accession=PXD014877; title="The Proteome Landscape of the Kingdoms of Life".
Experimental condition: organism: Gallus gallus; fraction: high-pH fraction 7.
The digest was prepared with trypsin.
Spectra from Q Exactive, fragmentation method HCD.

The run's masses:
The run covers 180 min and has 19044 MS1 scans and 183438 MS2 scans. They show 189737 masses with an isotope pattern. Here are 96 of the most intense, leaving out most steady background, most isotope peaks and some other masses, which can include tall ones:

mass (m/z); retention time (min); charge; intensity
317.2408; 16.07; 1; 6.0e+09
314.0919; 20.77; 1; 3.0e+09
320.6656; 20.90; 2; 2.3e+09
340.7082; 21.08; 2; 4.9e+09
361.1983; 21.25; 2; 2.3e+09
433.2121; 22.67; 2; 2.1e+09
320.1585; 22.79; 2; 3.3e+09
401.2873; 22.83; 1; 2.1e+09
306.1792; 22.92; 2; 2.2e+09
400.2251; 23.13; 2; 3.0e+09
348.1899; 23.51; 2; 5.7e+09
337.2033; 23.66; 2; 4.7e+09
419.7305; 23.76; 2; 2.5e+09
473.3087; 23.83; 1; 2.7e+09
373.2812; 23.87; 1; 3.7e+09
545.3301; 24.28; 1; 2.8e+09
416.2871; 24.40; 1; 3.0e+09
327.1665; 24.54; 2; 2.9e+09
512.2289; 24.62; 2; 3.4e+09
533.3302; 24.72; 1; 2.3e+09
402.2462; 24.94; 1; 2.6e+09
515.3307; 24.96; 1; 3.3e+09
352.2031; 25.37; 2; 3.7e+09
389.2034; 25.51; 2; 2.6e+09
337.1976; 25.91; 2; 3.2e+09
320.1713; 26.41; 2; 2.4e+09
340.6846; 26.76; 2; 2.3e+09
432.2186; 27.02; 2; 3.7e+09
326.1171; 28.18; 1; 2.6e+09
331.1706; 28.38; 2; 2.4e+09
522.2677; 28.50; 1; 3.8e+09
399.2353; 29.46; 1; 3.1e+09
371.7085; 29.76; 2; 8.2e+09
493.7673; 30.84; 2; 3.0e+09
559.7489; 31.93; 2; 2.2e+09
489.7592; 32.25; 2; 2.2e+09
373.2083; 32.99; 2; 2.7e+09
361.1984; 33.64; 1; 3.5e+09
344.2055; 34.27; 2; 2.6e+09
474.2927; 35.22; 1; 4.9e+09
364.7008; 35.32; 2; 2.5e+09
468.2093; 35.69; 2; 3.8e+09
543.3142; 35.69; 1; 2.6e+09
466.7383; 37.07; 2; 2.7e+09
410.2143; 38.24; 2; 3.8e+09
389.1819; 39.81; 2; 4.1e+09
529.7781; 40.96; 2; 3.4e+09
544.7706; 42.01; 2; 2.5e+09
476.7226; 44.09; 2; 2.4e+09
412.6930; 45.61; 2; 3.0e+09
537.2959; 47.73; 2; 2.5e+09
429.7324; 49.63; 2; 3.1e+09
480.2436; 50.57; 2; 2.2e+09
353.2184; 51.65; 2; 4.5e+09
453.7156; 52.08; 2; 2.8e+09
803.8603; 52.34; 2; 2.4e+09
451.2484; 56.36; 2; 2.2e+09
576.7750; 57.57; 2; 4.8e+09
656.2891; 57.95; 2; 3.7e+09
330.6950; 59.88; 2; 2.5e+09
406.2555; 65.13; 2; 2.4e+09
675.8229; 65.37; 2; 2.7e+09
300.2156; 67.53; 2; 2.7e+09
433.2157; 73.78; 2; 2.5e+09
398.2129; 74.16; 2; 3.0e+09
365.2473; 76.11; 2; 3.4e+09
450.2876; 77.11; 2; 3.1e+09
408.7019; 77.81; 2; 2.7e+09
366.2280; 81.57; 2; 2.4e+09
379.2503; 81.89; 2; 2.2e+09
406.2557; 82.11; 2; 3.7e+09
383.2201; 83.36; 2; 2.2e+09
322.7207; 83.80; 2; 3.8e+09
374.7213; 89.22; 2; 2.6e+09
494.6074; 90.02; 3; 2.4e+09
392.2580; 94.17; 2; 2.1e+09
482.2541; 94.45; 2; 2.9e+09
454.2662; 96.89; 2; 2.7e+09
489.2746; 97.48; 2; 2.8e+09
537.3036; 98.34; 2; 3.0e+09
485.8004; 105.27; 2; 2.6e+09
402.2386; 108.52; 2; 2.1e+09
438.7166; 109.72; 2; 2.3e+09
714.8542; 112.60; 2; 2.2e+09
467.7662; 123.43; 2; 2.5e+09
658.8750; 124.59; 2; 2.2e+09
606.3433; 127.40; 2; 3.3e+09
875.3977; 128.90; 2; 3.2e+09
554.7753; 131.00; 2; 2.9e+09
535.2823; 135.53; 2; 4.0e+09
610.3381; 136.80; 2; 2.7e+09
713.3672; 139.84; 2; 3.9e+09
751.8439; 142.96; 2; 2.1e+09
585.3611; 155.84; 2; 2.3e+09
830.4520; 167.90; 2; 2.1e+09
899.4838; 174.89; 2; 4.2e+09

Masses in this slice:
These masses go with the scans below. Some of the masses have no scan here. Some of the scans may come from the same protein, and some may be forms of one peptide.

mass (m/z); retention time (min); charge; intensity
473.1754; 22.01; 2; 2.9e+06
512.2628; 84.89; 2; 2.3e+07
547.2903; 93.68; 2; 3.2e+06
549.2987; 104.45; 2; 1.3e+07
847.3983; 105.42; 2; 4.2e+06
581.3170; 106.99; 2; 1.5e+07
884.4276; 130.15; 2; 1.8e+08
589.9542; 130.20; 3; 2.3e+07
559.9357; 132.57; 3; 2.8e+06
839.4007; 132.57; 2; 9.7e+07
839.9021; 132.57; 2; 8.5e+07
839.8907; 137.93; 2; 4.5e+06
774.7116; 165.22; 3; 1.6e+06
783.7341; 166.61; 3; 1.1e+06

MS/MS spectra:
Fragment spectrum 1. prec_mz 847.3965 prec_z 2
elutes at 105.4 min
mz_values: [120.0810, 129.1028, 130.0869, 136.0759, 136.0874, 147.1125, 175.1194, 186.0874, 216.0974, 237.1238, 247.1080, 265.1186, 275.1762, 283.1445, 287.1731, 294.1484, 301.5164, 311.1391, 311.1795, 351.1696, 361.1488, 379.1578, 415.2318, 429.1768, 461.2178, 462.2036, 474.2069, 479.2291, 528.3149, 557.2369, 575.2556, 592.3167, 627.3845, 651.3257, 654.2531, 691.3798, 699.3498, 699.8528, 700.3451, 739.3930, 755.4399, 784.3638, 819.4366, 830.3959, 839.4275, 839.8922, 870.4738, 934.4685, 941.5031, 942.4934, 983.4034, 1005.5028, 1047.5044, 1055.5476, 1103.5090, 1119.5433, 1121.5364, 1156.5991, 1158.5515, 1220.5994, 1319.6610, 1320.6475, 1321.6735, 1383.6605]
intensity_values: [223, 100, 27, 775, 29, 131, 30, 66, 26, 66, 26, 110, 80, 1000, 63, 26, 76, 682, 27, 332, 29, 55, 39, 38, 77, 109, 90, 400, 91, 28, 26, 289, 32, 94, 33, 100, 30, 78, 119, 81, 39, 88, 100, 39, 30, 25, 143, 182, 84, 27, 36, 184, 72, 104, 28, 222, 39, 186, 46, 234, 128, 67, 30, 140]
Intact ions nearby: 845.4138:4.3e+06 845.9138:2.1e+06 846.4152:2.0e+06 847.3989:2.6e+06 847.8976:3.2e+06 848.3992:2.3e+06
Candidate peptides:
1) YFYTNADQVIQGM[Oxidation]K (99%)
Source protein: Thioredoxin domain-containing protein 12 (TXNDC12, A0A8V1A059)
Fragment assignments:
| m/z | ion |
|---|---|
| 120.0810 | F immonium |
| 129.1028 | y1-H2O+ |
| 130.0869 | y1-NH3+ |
| 136.0759 | Y immonium |
| 147.1125 | y1+ |
| 186.0874 | int NA |
| 216.0974 | int TN |
| 237.1238 | int YT-CO |
| 247.1080 | int YT-H2O |
| 265.1186 | int YT |
| 283.1445 | a2+ |
| 287.1731 | y3-CH4SO+ |
| 294.1484 | y2+ |
| 311.1391 | b2+ |
| 351.1696 | y3+ |
| 415.2318 | y4-CH4SO+ |
| 461.2178 | y4-H2O+ |
| 462.2036 | y4-NH3+ |
| 474.2069 | b3+ |
| 479.2291 | y4+ |
| 528.3149 | y5-CH4SO+ |
| 557.2369 | b4-H2O+ |
| 575.2556 | b4+ |
| 592.3167 | y5+ |
| 627.3845 | y6-CH4SO+ |
| 691.3798 | y6+ |
| 755.4399 | y7-CH4SO+ |
| 819.4366 | y7+ |
| 870.4738 | y8-CH4SO+ |
| 934.4685 | y8+ |
| 941.5031 | y9-CH4SO+ |
| 1005.5028 | y9+ |
| 1055.5476 | y10-CH4SO+ |
| 1119.5433 | y10+ |
| 1156.5991 | y11-CH4SO+ |
| 1220.5994 | y11+ |
| 1319.6610 | y12-CH4SO+ |
| 1383.6605 | y12+ |

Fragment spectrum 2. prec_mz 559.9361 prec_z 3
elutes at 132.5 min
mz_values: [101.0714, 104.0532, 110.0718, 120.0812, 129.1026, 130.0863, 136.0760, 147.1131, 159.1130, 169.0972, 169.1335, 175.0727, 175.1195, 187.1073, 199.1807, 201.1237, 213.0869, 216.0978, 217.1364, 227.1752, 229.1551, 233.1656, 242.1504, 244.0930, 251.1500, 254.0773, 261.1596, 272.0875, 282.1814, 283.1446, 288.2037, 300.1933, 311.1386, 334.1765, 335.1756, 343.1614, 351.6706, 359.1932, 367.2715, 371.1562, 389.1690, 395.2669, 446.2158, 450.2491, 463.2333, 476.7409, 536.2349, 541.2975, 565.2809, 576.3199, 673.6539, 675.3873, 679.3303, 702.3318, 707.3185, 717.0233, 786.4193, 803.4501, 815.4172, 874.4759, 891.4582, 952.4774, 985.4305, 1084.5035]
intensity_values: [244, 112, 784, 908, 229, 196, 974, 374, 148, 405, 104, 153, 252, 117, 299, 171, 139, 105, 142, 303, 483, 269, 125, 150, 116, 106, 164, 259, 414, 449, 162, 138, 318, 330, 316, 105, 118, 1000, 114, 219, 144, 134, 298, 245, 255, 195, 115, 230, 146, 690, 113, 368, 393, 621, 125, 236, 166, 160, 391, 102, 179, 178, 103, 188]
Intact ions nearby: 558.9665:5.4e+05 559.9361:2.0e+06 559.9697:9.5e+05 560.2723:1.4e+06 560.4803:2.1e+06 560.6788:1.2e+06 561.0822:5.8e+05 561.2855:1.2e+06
Against scan 1, the neutral mass is about 15.99 Da lighter. Recurring here: scan 1's b2+ and y1+. Shifted by that mass: that scan's y3+ to 335.1756, y4+ to 463.2333, y5+ to 576.3199, y6+ to 675.3873, y7+ to 803.4501.
Candidate peptides:
1) YFYTNADQVIQGMK (99%)
Source protein: Thioredoxin domain-containing protein 12 (TXNDC12, A0A8V1A059)
Fragment assignments:
| m/z | ion |
|---|---|
| 101.0714 | Q immonium |
| 104.0532 | M immonium |
| 120.0812 | F immonium |
| 129.1026 | y1-H2O+ |
| 130.0863 | y1-NH3+ |
| 136.0760 | Y immonium |
| 147.1131 | y1+ |
| 283.1446 | a2+ |
| 311.1386 | b2+ |
| 335.1756 | y3+ |
| 343.1614 | int DQV |
| 463.2333 | y4+ |
| 576.3199 | y5+ |
| 675.3873 | y6+ |
| 786.4193 | y7-NH3+ |
| 803.4501 | y7+ |

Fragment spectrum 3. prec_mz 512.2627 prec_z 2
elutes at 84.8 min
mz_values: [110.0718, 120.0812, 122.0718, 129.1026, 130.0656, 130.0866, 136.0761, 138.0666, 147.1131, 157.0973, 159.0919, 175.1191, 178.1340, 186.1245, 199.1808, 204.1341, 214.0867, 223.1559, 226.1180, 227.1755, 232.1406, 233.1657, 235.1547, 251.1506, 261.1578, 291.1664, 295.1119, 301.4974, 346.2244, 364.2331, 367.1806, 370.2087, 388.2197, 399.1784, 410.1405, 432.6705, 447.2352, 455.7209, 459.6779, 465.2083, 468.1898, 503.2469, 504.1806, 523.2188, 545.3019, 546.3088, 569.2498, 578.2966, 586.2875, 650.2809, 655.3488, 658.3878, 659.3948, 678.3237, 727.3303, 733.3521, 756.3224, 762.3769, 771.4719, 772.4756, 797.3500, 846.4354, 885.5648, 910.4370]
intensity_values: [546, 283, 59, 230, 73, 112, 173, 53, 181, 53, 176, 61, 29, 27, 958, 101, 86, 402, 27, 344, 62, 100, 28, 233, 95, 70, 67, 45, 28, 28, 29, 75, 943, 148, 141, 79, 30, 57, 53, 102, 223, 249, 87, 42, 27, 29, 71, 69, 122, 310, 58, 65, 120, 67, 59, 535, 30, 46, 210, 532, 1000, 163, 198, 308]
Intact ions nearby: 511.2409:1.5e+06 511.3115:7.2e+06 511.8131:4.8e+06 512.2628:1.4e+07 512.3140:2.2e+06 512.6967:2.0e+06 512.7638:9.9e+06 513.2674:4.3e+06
Candidate peptides:
1) ILFM[Oxidation]DPSGK (99%)
Source protein: Thioredoxin domain-containing protein 12 (TXNDC12, A0A8V1A059)
Fragment assignments:
| m/z | ion |
|---|---|
| 120.0812 | F immonium |
| 129.1026 | y1-H2O+ |
| 130.0866 | y1-NH3+ |
| 147.1131 | y1+ |
| 186.1245 | y2-H2O+ |
| 199.1808 | a2+ |
| 204.1341 | y2+ |
| 227.1755 | b2+ |
| 233.1657 | int LF-CO |
| 261.1578 | int LF |
| 291.1664 | y3+ |
| 295.1119 | int FM[Oxidation] |
| 367.1806 | y7-CH4SO++ |
| 370.2087 | y4-H2O+ |
| 388.2197 | y4+ |
| 399.1784 | y7++ |
| 410.1405 | int FM[Oxidation]D |
| 455.7209 | y8++ |
| 503.2469 | y5+ |
| 523.2188 | int LFM[Oxidation]D |
| 586.2875 | y6-CH4SO+ |
| 650.2809 | y6+ |
| 733.3521 | b6+ |
| 797.3500 | y7+ |
| 846.4354 | y8-CH4SO+ |
| 910.4370 | y8+ |

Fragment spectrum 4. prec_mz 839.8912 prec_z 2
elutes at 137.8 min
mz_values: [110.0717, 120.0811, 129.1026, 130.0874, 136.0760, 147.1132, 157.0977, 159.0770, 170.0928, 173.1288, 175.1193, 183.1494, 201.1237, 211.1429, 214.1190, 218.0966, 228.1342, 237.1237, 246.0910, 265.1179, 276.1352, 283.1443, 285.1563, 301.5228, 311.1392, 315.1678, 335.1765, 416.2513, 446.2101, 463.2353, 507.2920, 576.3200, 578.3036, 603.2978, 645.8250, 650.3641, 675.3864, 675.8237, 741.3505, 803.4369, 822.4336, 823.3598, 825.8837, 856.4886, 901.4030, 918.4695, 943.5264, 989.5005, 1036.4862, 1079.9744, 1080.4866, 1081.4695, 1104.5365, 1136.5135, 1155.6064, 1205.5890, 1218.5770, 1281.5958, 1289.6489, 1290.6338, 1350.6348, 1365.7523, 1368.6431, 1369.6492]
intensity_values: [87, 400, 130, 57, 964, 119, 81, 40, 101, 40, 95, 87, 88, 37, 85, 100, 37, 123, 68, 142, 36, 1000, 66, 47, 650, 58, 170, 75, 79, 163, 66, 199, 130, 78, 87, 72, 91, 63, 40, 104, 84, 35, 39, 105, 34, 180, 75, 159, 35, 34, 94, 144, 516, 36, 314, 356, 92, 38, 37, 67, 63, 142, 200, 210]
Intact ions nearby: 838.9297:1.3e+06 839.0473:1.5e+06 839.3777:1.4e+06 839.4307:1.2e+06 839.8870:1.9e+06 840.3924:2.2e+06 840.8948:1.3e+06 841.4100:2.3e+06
Relative to scan 2, this peptide measures about 0.98 Da heavier. The peaks in common include that scan's b2+, y1+, y3+, y4+, y5+, y6+ and y7+.
Candidate peptides:
1) YFYTN[Deamidated]ADQVIQGMK (99%)
Source protein: Thioredoxin domain-containing protein 12 (TXNDC12, A0A8V1A059)
Fragment assignments:
| m/z | ion |
|---|---|
| 120.0811 | F immonium |
| 129.1026 | y1-H2O+ |
| 130.0874 | y1-NH3+ |
| 136.0760 | Y immonium |
| 147.1132 | y1+ |
| 228.1342 | int QV |
| 237.1237 | int YT-CO |
| 265.1179 | int YT |
| 283.1443 | a2+ |
| 311.1392 | b2+ |
| 335.1765 | y3+ |
| 446.2101 | a3+ |
| 463.2353 | y4+ |
| 576.3200 | y5+ |
| 603.2978 | y11++ |
| 675.3864 | y6+ |
| 675.8237 | y12-H2O++ |
| 803.4369 | y7+ |
| 918.4695 | y8+ |
| 989.5005 | y9+ |
| 1104.5365 | y10+ |
| 1205.5890 | y11+ |
| 1350.6348 | y12-H2O+ |
| 1368.6431 | y12+ |
| 1369.6492 | y12+ 13C |

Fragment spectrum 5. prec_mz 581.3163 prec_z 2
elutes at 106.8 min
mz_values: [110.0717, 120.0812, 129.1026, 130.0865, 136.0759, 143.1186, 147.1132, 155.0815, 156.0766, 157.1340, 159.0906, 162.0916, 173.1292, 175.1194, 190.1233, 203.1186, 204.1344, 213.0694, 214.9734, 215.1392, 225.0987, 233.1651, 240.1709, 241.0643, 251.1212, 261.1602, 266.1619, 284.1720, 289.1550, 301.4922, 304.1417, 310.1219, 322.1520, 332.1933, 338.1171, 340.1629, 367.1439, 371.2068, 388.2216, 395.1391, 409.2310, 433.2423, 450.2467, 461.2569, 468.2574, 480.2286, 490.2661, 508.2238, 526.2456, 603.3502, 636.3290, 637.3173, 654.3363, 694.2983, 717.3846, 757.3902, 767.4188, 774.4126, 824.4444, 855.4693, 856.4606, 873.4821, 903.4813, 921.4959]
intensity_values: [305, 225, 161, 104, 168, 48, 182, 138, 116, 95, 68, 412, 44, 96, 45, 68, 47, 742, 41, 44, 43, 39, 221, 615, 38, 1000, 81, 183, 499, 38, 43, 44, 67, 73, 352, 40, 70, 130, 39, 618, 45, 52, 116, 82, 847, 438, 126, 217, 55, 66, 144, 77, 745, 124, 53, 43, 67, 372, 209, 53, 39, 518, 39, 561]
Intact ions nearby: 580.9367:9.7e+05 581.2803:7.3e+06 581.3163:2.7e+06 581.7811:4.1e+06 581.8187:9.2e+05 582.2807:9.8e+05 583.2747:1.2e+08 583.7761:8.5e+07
Candidate peptides:
1) [Delta:H(2)C(2)]-VYVGNLGTGAGK (70%)
Source protein: Serine/arginine-rich splicing factor 7 (SRSF7, Q16629, Homo sapiens), if the peptide is right
Fragment assignments:
| m/z | ion |
|---|---|
| 129.1026 | y1-H2O+ |
| 130.0865 | y1-NH3+ |
| 136.0759 | Y immonium |
| 147.1132 | y1+ |
| 204.1344 | y2+ |
| 261.1602 | a2+ |
| 289.1550 | b2+ |
| 332.1933 | y4+ |
| 388.2216 | b3+ |
| 433.2423 | y5+ |
| 490.2661 | y6+ |
| 603.3502 | y7+ |
| 717.3846 | y8+ |
| 757.3902 | y9-NH3+ |
| 774.4126 | y9+ |
| 855.4693 | y10-H2O+ |
| 856.4606 | y10-NH3+ |
| 873.4821 | y10+ |

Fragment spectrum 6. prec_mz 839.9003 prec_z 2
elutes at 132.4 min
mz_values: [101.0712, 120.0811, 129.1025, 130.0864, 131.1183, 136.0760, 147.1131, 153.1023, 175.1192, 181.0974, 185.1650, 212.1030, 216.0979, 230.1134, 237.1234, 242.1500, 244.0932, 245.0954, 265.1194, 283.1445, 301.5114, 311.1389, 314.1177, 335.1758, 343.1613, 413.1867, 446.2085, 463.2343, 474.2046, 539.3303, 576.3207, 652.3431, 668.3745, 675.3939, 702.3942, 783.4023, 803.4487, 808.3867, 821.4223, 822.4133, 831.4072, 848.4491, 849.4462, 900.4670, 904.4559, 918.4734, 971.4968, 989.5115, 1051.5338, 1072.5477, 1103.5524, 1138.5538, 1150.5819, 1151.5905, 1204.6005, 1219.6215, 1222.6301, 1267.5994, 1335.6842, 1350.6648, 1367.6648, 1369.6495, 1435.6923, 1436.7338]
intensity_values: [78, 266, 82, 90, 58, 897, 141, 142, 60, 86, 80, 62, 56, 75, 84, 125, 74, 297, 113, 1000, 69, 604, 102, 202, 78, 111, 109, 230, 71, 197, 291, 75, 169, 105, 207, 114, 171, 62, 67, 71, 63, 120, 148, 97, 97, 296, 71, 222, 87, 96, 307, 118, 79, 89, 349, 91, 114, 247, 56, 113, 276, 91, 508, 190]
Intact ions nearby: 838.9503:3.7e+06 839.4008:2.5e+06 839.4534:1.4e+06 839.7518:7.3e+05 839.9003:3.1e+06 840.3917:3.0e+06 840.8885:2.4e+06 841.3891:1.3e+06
Candidate peptides:
1) YFYTNADQVIQGMK as its M+1 isotope (99%)
Source protein: Thioredoxin domain-containing protein 12 (TXNDC12, A0A8V1A059)
Fragment assignments:
| m/z | ion |
|---|---|
| 101.0712 | Q immonium |
| 120.0811 | F immonium |
| 129.1025 | y1-H2O+ |
| 130.0864 | y1-NH3+ |
| 136.0760 | Y immonium |
| 147.1131 | y1+ |
| 216.0979 | int TN |
| 237.1234 | int YT-CO |
| 242.1500 | int IQ |
| 244.0932 | int DQ |
| 265.1194 | int YT |
| 283.1445 | a2+ |
| 311.1389 | b2+ |
| 335.1758 | y3+ |
| 343.1613 | int DQV |
| 446.2085 | a3+ |
| 463.2343 | y4+ |
| 474.2046 | b3+ |
| 576.3207 | y5+ |
| 675.3939 | y6+ |
| 803.4487 | y7+ |
| 900.4670 | y8-H2O+ |
| 918.4734 | y8+ |
| 971.4968 | y9-H2O+ |
| 989.5115 | y9+ |
| 1103.5524 | y10+ |
| 1204.6005 | y11+ |
| 1367.6648 | y12+ |

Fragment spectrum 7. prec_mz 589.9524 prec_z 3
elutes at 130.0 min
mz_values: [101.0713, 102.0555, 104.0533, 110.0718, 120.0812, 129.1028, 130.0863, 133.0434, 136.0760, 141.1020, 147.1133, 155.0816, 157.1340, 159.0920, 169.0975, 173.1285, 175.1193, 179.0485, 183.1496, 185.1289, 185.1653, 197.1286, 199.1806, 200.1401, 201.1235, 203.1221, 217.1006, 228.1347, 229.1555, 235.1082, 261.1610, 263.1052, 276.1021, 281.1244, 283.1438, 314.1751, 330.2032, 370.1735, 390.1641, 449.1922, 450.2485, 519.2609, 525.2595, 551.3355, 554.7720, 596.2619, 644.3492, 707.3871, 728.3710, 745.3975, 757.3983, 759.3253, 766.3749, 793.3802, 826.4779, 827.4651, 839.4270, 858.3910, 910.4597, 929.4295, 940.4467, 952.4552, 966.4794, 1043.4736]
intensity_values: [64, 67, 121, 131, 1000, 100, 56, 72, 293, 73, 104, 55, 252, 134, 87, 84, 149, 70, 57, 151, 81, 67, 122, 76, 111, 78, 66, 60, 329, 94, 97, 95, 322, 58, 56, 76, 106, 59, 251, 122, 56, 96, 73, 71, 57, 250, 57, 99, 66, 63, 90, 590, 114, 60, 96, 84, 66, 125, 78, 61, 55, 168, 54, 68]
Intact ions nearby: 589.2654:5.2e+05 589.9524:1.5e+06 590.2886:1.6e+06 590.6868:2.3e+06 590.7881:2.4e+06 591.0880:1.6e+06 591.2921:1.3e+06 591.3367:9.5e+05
Candidate peptides:
1) AIELNPSNAVYFC[Carbamidomethyl]NR (99%)
Source protein: Small glutamine-rich tetratricopeptide repeat-containing protein beta (SGTA, A0A8V1AGW4)
Fragment assignments:
| m/z | ion |
|---|---|
| 102.0555 | E immonium |
| 120.0812 | F immonium |
| 133.0434 | C(cam) immonium |
| 136.0760 | Y immonium |
| 157.1340 | a2+ |
| 175.1193 | y1+ |
| 185.1289 | b2+ |
| 200.1401 | int LN-CO |
| 228.1347 | int LN |
| 314.1751 | b3+ |
| 370.1735 | int PSNA |
| 449.1922 | y3+ |
| 596.2619 | y4+ |
| 759.3253 | y5+ |
| 839.4270 | b8+ |
| 858.3910 | y6+ |
| 910.4597 | b9+ |
| 929.4295 | y7+ |
| 1043.4736 | y8+ |

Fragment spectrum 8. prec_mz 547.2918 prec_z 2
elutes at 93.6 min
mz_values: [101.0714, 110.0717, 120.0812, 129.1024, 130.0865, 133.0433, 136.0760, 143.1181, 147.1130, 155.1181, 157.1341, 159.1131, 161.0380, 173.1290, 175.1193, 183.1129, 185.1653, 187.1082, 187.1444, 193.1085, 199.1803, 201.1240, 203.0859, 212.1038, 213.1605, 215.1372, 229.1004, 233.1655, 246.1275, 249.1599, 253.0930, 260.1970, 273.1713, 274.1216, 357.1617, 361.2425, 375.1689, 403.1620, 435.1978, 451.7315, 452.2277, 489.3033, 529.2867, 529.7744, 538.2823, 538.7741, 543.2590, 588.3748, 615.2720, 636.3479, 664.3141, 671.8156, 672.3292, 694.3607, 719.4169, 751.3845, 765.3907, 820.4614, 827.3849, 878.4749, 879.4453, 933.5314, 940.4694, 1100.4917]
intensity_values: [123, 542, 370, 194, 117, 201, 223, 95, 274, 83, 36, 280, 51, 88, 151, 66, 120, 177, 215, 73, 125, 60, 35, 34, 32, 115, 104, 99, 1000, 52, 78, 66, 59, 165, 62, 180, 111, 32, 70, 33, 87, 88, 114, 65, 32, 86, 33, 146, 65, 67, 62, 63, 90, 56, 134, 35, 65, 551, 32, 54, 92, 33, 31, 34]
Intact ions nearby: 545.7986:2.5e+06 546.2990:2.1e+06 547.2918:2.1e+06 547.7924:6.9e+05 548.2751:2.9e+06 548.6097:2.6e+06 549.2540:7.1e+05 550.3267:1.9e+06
Candidate peptides:
1) C[Carbamidomethyl]LTMVQTLK (99%)
Source protein: Solute carrier family 25 member 16 (SLC25A16, A0A8V0ZR95)
Fragment assignments:
| m/z | ion |
|---|---|
| 101.0714 | Q immonium |
| 129.1024 | y1-H2O+ |
| 130.0865 | y1-NH3+ |
| 133.0433 | a1+ |
| 147.1130 | y1+ |
| 187.1444 | int LT-CO |
| 215.1372 | int LT |
| 246.1275 | a2+ |
| 260.1970 | y2+ |
| 274.1216 | b2+ |
| 357.1617 | b3-H2O+ |
| 361.2425 | y3+ |
| 375.1689 | b3+ |
| 489.3033 | y4+ |
| 538.2823 | p-H2O++ |
| 538.7741 | p-NH3++ |
| 588.3748 | y5+ |
| 719.4169 | y6+ |
| 820.4614 | y7+ |
| 933.5314 | y8+ |

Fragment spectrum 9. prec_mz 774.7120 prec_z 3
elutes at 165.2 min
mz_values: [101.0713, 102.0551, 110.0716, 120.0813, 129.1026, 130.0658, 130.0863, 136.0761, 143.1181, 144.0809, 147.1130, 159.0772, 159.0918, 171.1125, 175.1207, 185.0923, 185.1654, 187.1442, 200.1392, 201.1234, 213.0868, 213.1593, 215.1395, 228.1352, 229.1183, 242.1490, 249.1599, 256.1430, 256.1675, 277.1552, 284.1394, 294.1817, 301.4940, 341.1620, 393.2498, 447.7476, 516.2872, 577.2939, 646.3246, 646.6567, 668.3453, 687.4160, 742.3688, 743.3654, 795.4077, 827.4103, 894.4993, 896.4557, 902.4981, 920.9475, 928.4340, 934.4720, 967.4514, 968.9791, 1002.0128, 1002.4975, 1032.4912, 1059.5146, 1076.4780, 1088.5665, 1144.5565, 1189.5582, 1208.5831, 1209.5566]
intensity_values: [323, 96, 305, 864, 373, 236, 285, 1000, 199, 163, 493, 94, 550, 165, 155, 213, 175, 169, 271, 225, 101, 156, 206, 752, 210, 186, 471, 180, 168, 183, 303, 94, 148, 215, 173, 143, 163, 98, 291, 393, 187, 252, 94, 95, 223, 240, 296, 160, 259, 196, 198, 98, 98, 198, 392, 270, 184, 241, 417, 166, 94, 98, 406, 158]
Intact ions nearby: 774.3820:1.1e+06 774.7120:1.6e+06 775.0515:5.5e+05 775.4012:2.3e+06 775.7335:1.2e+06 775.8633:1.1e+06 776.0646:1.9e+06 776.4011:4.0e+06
Candidate peptides: no reliable match

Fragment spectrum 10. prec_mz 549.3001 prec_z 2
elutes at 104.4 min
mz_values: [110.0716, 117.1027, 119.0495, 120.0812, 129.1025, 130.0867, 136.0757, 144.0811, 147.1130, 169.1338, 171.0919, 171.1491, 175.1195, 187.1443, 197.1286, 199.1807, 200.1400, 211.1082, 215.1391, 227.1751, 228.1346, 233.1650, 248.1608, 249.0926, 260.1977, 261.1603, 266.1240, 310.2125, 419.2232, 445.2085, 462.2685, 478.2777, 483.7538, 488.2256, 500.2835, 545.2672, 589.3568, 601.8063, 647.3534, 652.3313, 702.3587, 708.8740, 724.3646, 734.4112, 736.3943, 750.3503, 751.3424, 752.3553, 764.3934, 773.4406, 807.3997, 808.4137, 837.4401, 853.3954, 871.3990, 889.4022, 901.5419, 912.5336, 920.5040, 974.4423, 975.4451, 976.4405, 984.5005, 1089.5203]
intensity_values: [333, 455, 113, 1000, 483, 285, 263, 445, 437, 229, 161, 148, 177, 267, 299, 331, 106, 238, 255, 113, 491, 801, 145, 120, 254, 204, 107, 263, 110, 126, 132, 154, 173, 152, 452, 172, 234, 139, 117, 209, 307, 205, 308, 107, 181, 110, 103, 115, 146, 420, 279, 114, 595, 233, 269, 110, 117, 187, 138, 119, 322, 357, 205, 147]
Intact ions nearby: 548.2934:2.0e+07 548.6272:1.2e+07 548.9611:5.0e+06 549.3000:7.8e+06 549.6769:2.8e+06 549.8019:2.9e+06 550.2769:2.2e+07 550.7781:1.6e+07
Candidate peptides:
1) LFTM[Oxidation]TVELK (90%)
Source protein: Transmembrane protein 87B (TMEM87B, A0A8V0Z9L2)
Fragment assignments:
| m/z | ion |
|---|---|
| 120.0812 | F immonium |
| 129.1025 | y1-H2O+ |
| 130.0867 | y1-NH3+ |
| 147.1130 | y1+ |
| 233.1650 | a2+ |
| 260.1977 | y2+ |
| 261.1603 | b2+ |
| 419.2232 | y7++ |
| 483.7538 | y8-H2O++ |
| 589.3568 | y5+ |
| 736.3943 | y6+ |
| 773.4406 | y7-CH4SO+ |
| 837.4401 | y7+ |
| 920.5040 | y8-CH4SO+ |
| 984.5005 | y8+ |

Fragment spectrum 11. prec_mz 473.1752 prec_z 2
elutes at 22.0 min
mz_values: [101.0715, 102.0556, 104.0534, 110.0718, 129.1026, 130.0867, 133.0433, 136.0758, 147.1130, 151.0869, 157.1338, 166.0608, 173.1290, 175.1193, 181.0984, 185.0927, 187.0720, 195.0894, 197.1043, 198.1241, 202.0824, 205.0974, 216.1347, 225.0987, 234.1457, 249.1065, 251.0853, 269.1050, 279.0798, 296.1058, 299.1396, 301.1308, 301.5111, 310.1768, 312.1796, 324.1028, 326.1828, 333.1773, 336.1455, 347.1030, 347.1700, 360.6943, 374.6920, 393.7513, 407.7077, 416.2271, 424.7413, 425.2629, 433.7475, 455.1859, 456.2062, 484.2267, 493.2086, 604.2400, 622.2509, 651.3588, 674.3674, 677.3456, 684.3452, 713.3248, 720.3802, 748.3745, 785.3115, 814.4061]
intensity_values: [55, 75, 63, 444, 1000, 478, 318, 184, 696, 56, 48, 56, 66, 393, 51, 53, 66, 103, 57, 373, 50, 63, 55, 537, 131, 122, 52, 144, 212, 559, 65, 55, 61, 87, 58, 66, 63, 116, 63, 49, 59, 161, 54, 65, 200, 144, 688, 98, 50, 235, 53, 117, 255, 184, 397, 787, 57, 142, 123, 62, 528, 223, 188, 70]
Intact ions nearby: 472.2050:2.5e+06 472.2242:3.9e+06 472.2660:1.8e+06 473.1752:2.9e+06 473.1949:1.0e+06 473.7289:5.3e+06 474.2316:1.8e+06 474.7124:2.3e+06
Candidate peptides:
1) C[Carbamidomethyl]YEC[Carbamidomethyl]GEK (90%)
Source protein: Serine/arginine-rich splicing factor 7 (SRSF7, Q16629, Homo sapiens) (or a close relative)
Fragment assignments:
| m/z | ion |
|---|---|
| 102.0556 | E immonium |
| 129.1026 | y1-H2O+ |
| 130.0867 | y1-NH3+ |
| 133.0433 | a1+ |
| 136.0758 | Y immonium |
| 147.1130 | y1+ |
| 296.1058 | a2+ |
| 324.1028 | b2+ |
| 333.1773 | y3+ |
| 347.1030 | int EC[Carbamidomethyl]G |
| 493.2086 | y4+ |
| 604.2400 | y5-H2O+ |
| 622.2509 | y5+ |
| 785.3115 | y6+ |

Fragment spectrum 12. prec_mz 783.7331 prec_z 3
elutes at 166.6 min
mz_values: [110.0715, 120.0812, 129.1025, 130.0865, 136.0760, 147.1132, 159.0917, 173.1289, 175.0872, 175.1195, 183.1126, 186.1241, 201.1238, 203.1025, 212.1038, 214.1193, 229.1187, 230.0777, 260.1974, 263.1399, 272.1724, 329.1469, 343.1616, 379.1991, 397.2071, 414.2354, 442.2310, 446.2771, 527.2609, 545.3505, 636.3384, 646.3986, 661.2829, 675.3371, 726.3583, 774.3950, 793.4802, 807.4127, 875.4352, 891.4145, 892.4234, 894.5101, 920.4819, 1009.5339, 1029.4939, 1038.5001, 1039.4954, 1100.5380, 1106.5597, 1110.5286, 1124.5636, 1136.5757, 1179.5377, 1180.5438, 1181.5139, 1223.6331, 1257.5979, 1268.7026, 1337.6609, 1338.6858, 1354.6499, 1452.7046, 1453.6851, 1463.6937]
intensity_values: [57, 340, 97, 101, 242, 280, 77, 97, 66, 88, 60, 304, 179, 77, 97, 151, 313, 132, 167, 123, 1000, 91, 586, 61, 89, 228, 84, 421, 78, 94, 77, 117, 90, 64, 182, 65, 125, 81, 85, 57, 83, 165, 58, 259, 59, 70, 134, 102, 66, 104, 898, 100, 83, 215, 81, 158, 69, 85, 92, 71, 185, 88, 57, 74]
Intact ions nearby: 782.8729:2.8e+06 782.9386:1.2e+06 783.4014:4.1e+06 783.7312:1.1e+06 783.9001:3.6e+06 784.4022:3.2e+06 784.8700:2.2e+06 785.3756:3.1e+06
Candidate peptides:
1) TVWIARNPPGFAFVEFEDPR as its M+1 isotope (60%)
Source protein: Serine/arginine-rich splicing factor 7 (SRSF7, Q16629, Homo sapiens), if the peptide is right
Fragment assignments:
| m/z | ion |
|---|---|
| 120.0812 | F immonium |
| 159.0917 | W immonium |
| 173.1289 | a2+ |
| 175.1195 | y1+ |
| 183.1126 | b2-H2O+ |
| 201.1238 | b2+ |
| 272.1724 | y2+ |
| 891.4145 | y7+ |
| 892.4234 | y7+ 13C |
| 1038.5001 | y8+ |
| 1039.4954 | y8+ 13C |

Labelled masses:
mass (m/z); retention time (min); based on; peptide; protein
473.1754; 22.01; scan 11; C[Carbamidomethyl]YEC[Carbamidomethyl]GEK; SRSF7 (or a close relative)
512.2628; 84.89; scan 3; ILFM[Oxidation]DPSGK; TXNDC12
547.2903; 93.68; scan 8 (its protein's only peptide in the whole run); C[Carbamidomethyl]LTMVQTLK; SLC25A16 (rests on one peptide)
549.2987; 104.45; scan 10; LFTM[Oxidation]TVELK; TMEM87B
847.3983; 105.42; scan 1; YFYTNADQVIQGM[Oxidation]K; TXNDC12
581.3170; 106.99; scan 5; [Delta:H(2)C(2)]-VYVGNLGTGAGK (uncertain); SRSF7, if the peptide is right
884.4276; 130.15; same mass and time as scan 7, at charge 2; AIELNPSNAVYFC[Carbamidomethyl]NR; SGTA
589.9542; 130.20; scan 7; AIELNPSNAVYFC[Carbamidomethyl]NR; SGTA
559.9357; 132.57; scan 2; YFYTNADQVIQGMK; TXNDC12
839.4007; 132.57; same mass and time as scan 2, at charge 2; YFYTNADQVIQGMK; TXNDC12
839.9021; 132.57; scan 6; YFYTNADQVIQGMK as its M+1 isotope; TXNDC12
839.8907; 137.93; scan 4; YFYTN[Deamidated]ADQVIQGMK; TXNDC12
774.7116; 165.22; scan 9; unassigned; -
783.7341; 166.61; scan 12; TVWIARNPPGFAFVEFEDPR as its M+1 isotope (uncertain); SRSF7, if the peptide is right

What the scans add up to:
- Scans 1, 2, 3, 4 and 6: 2 peptides of Thioredoxin domain-containing protein 12 (TXNDC12, A0A8V1A059). These scans cover residues 115-123 and 139-152 of its 172 residues.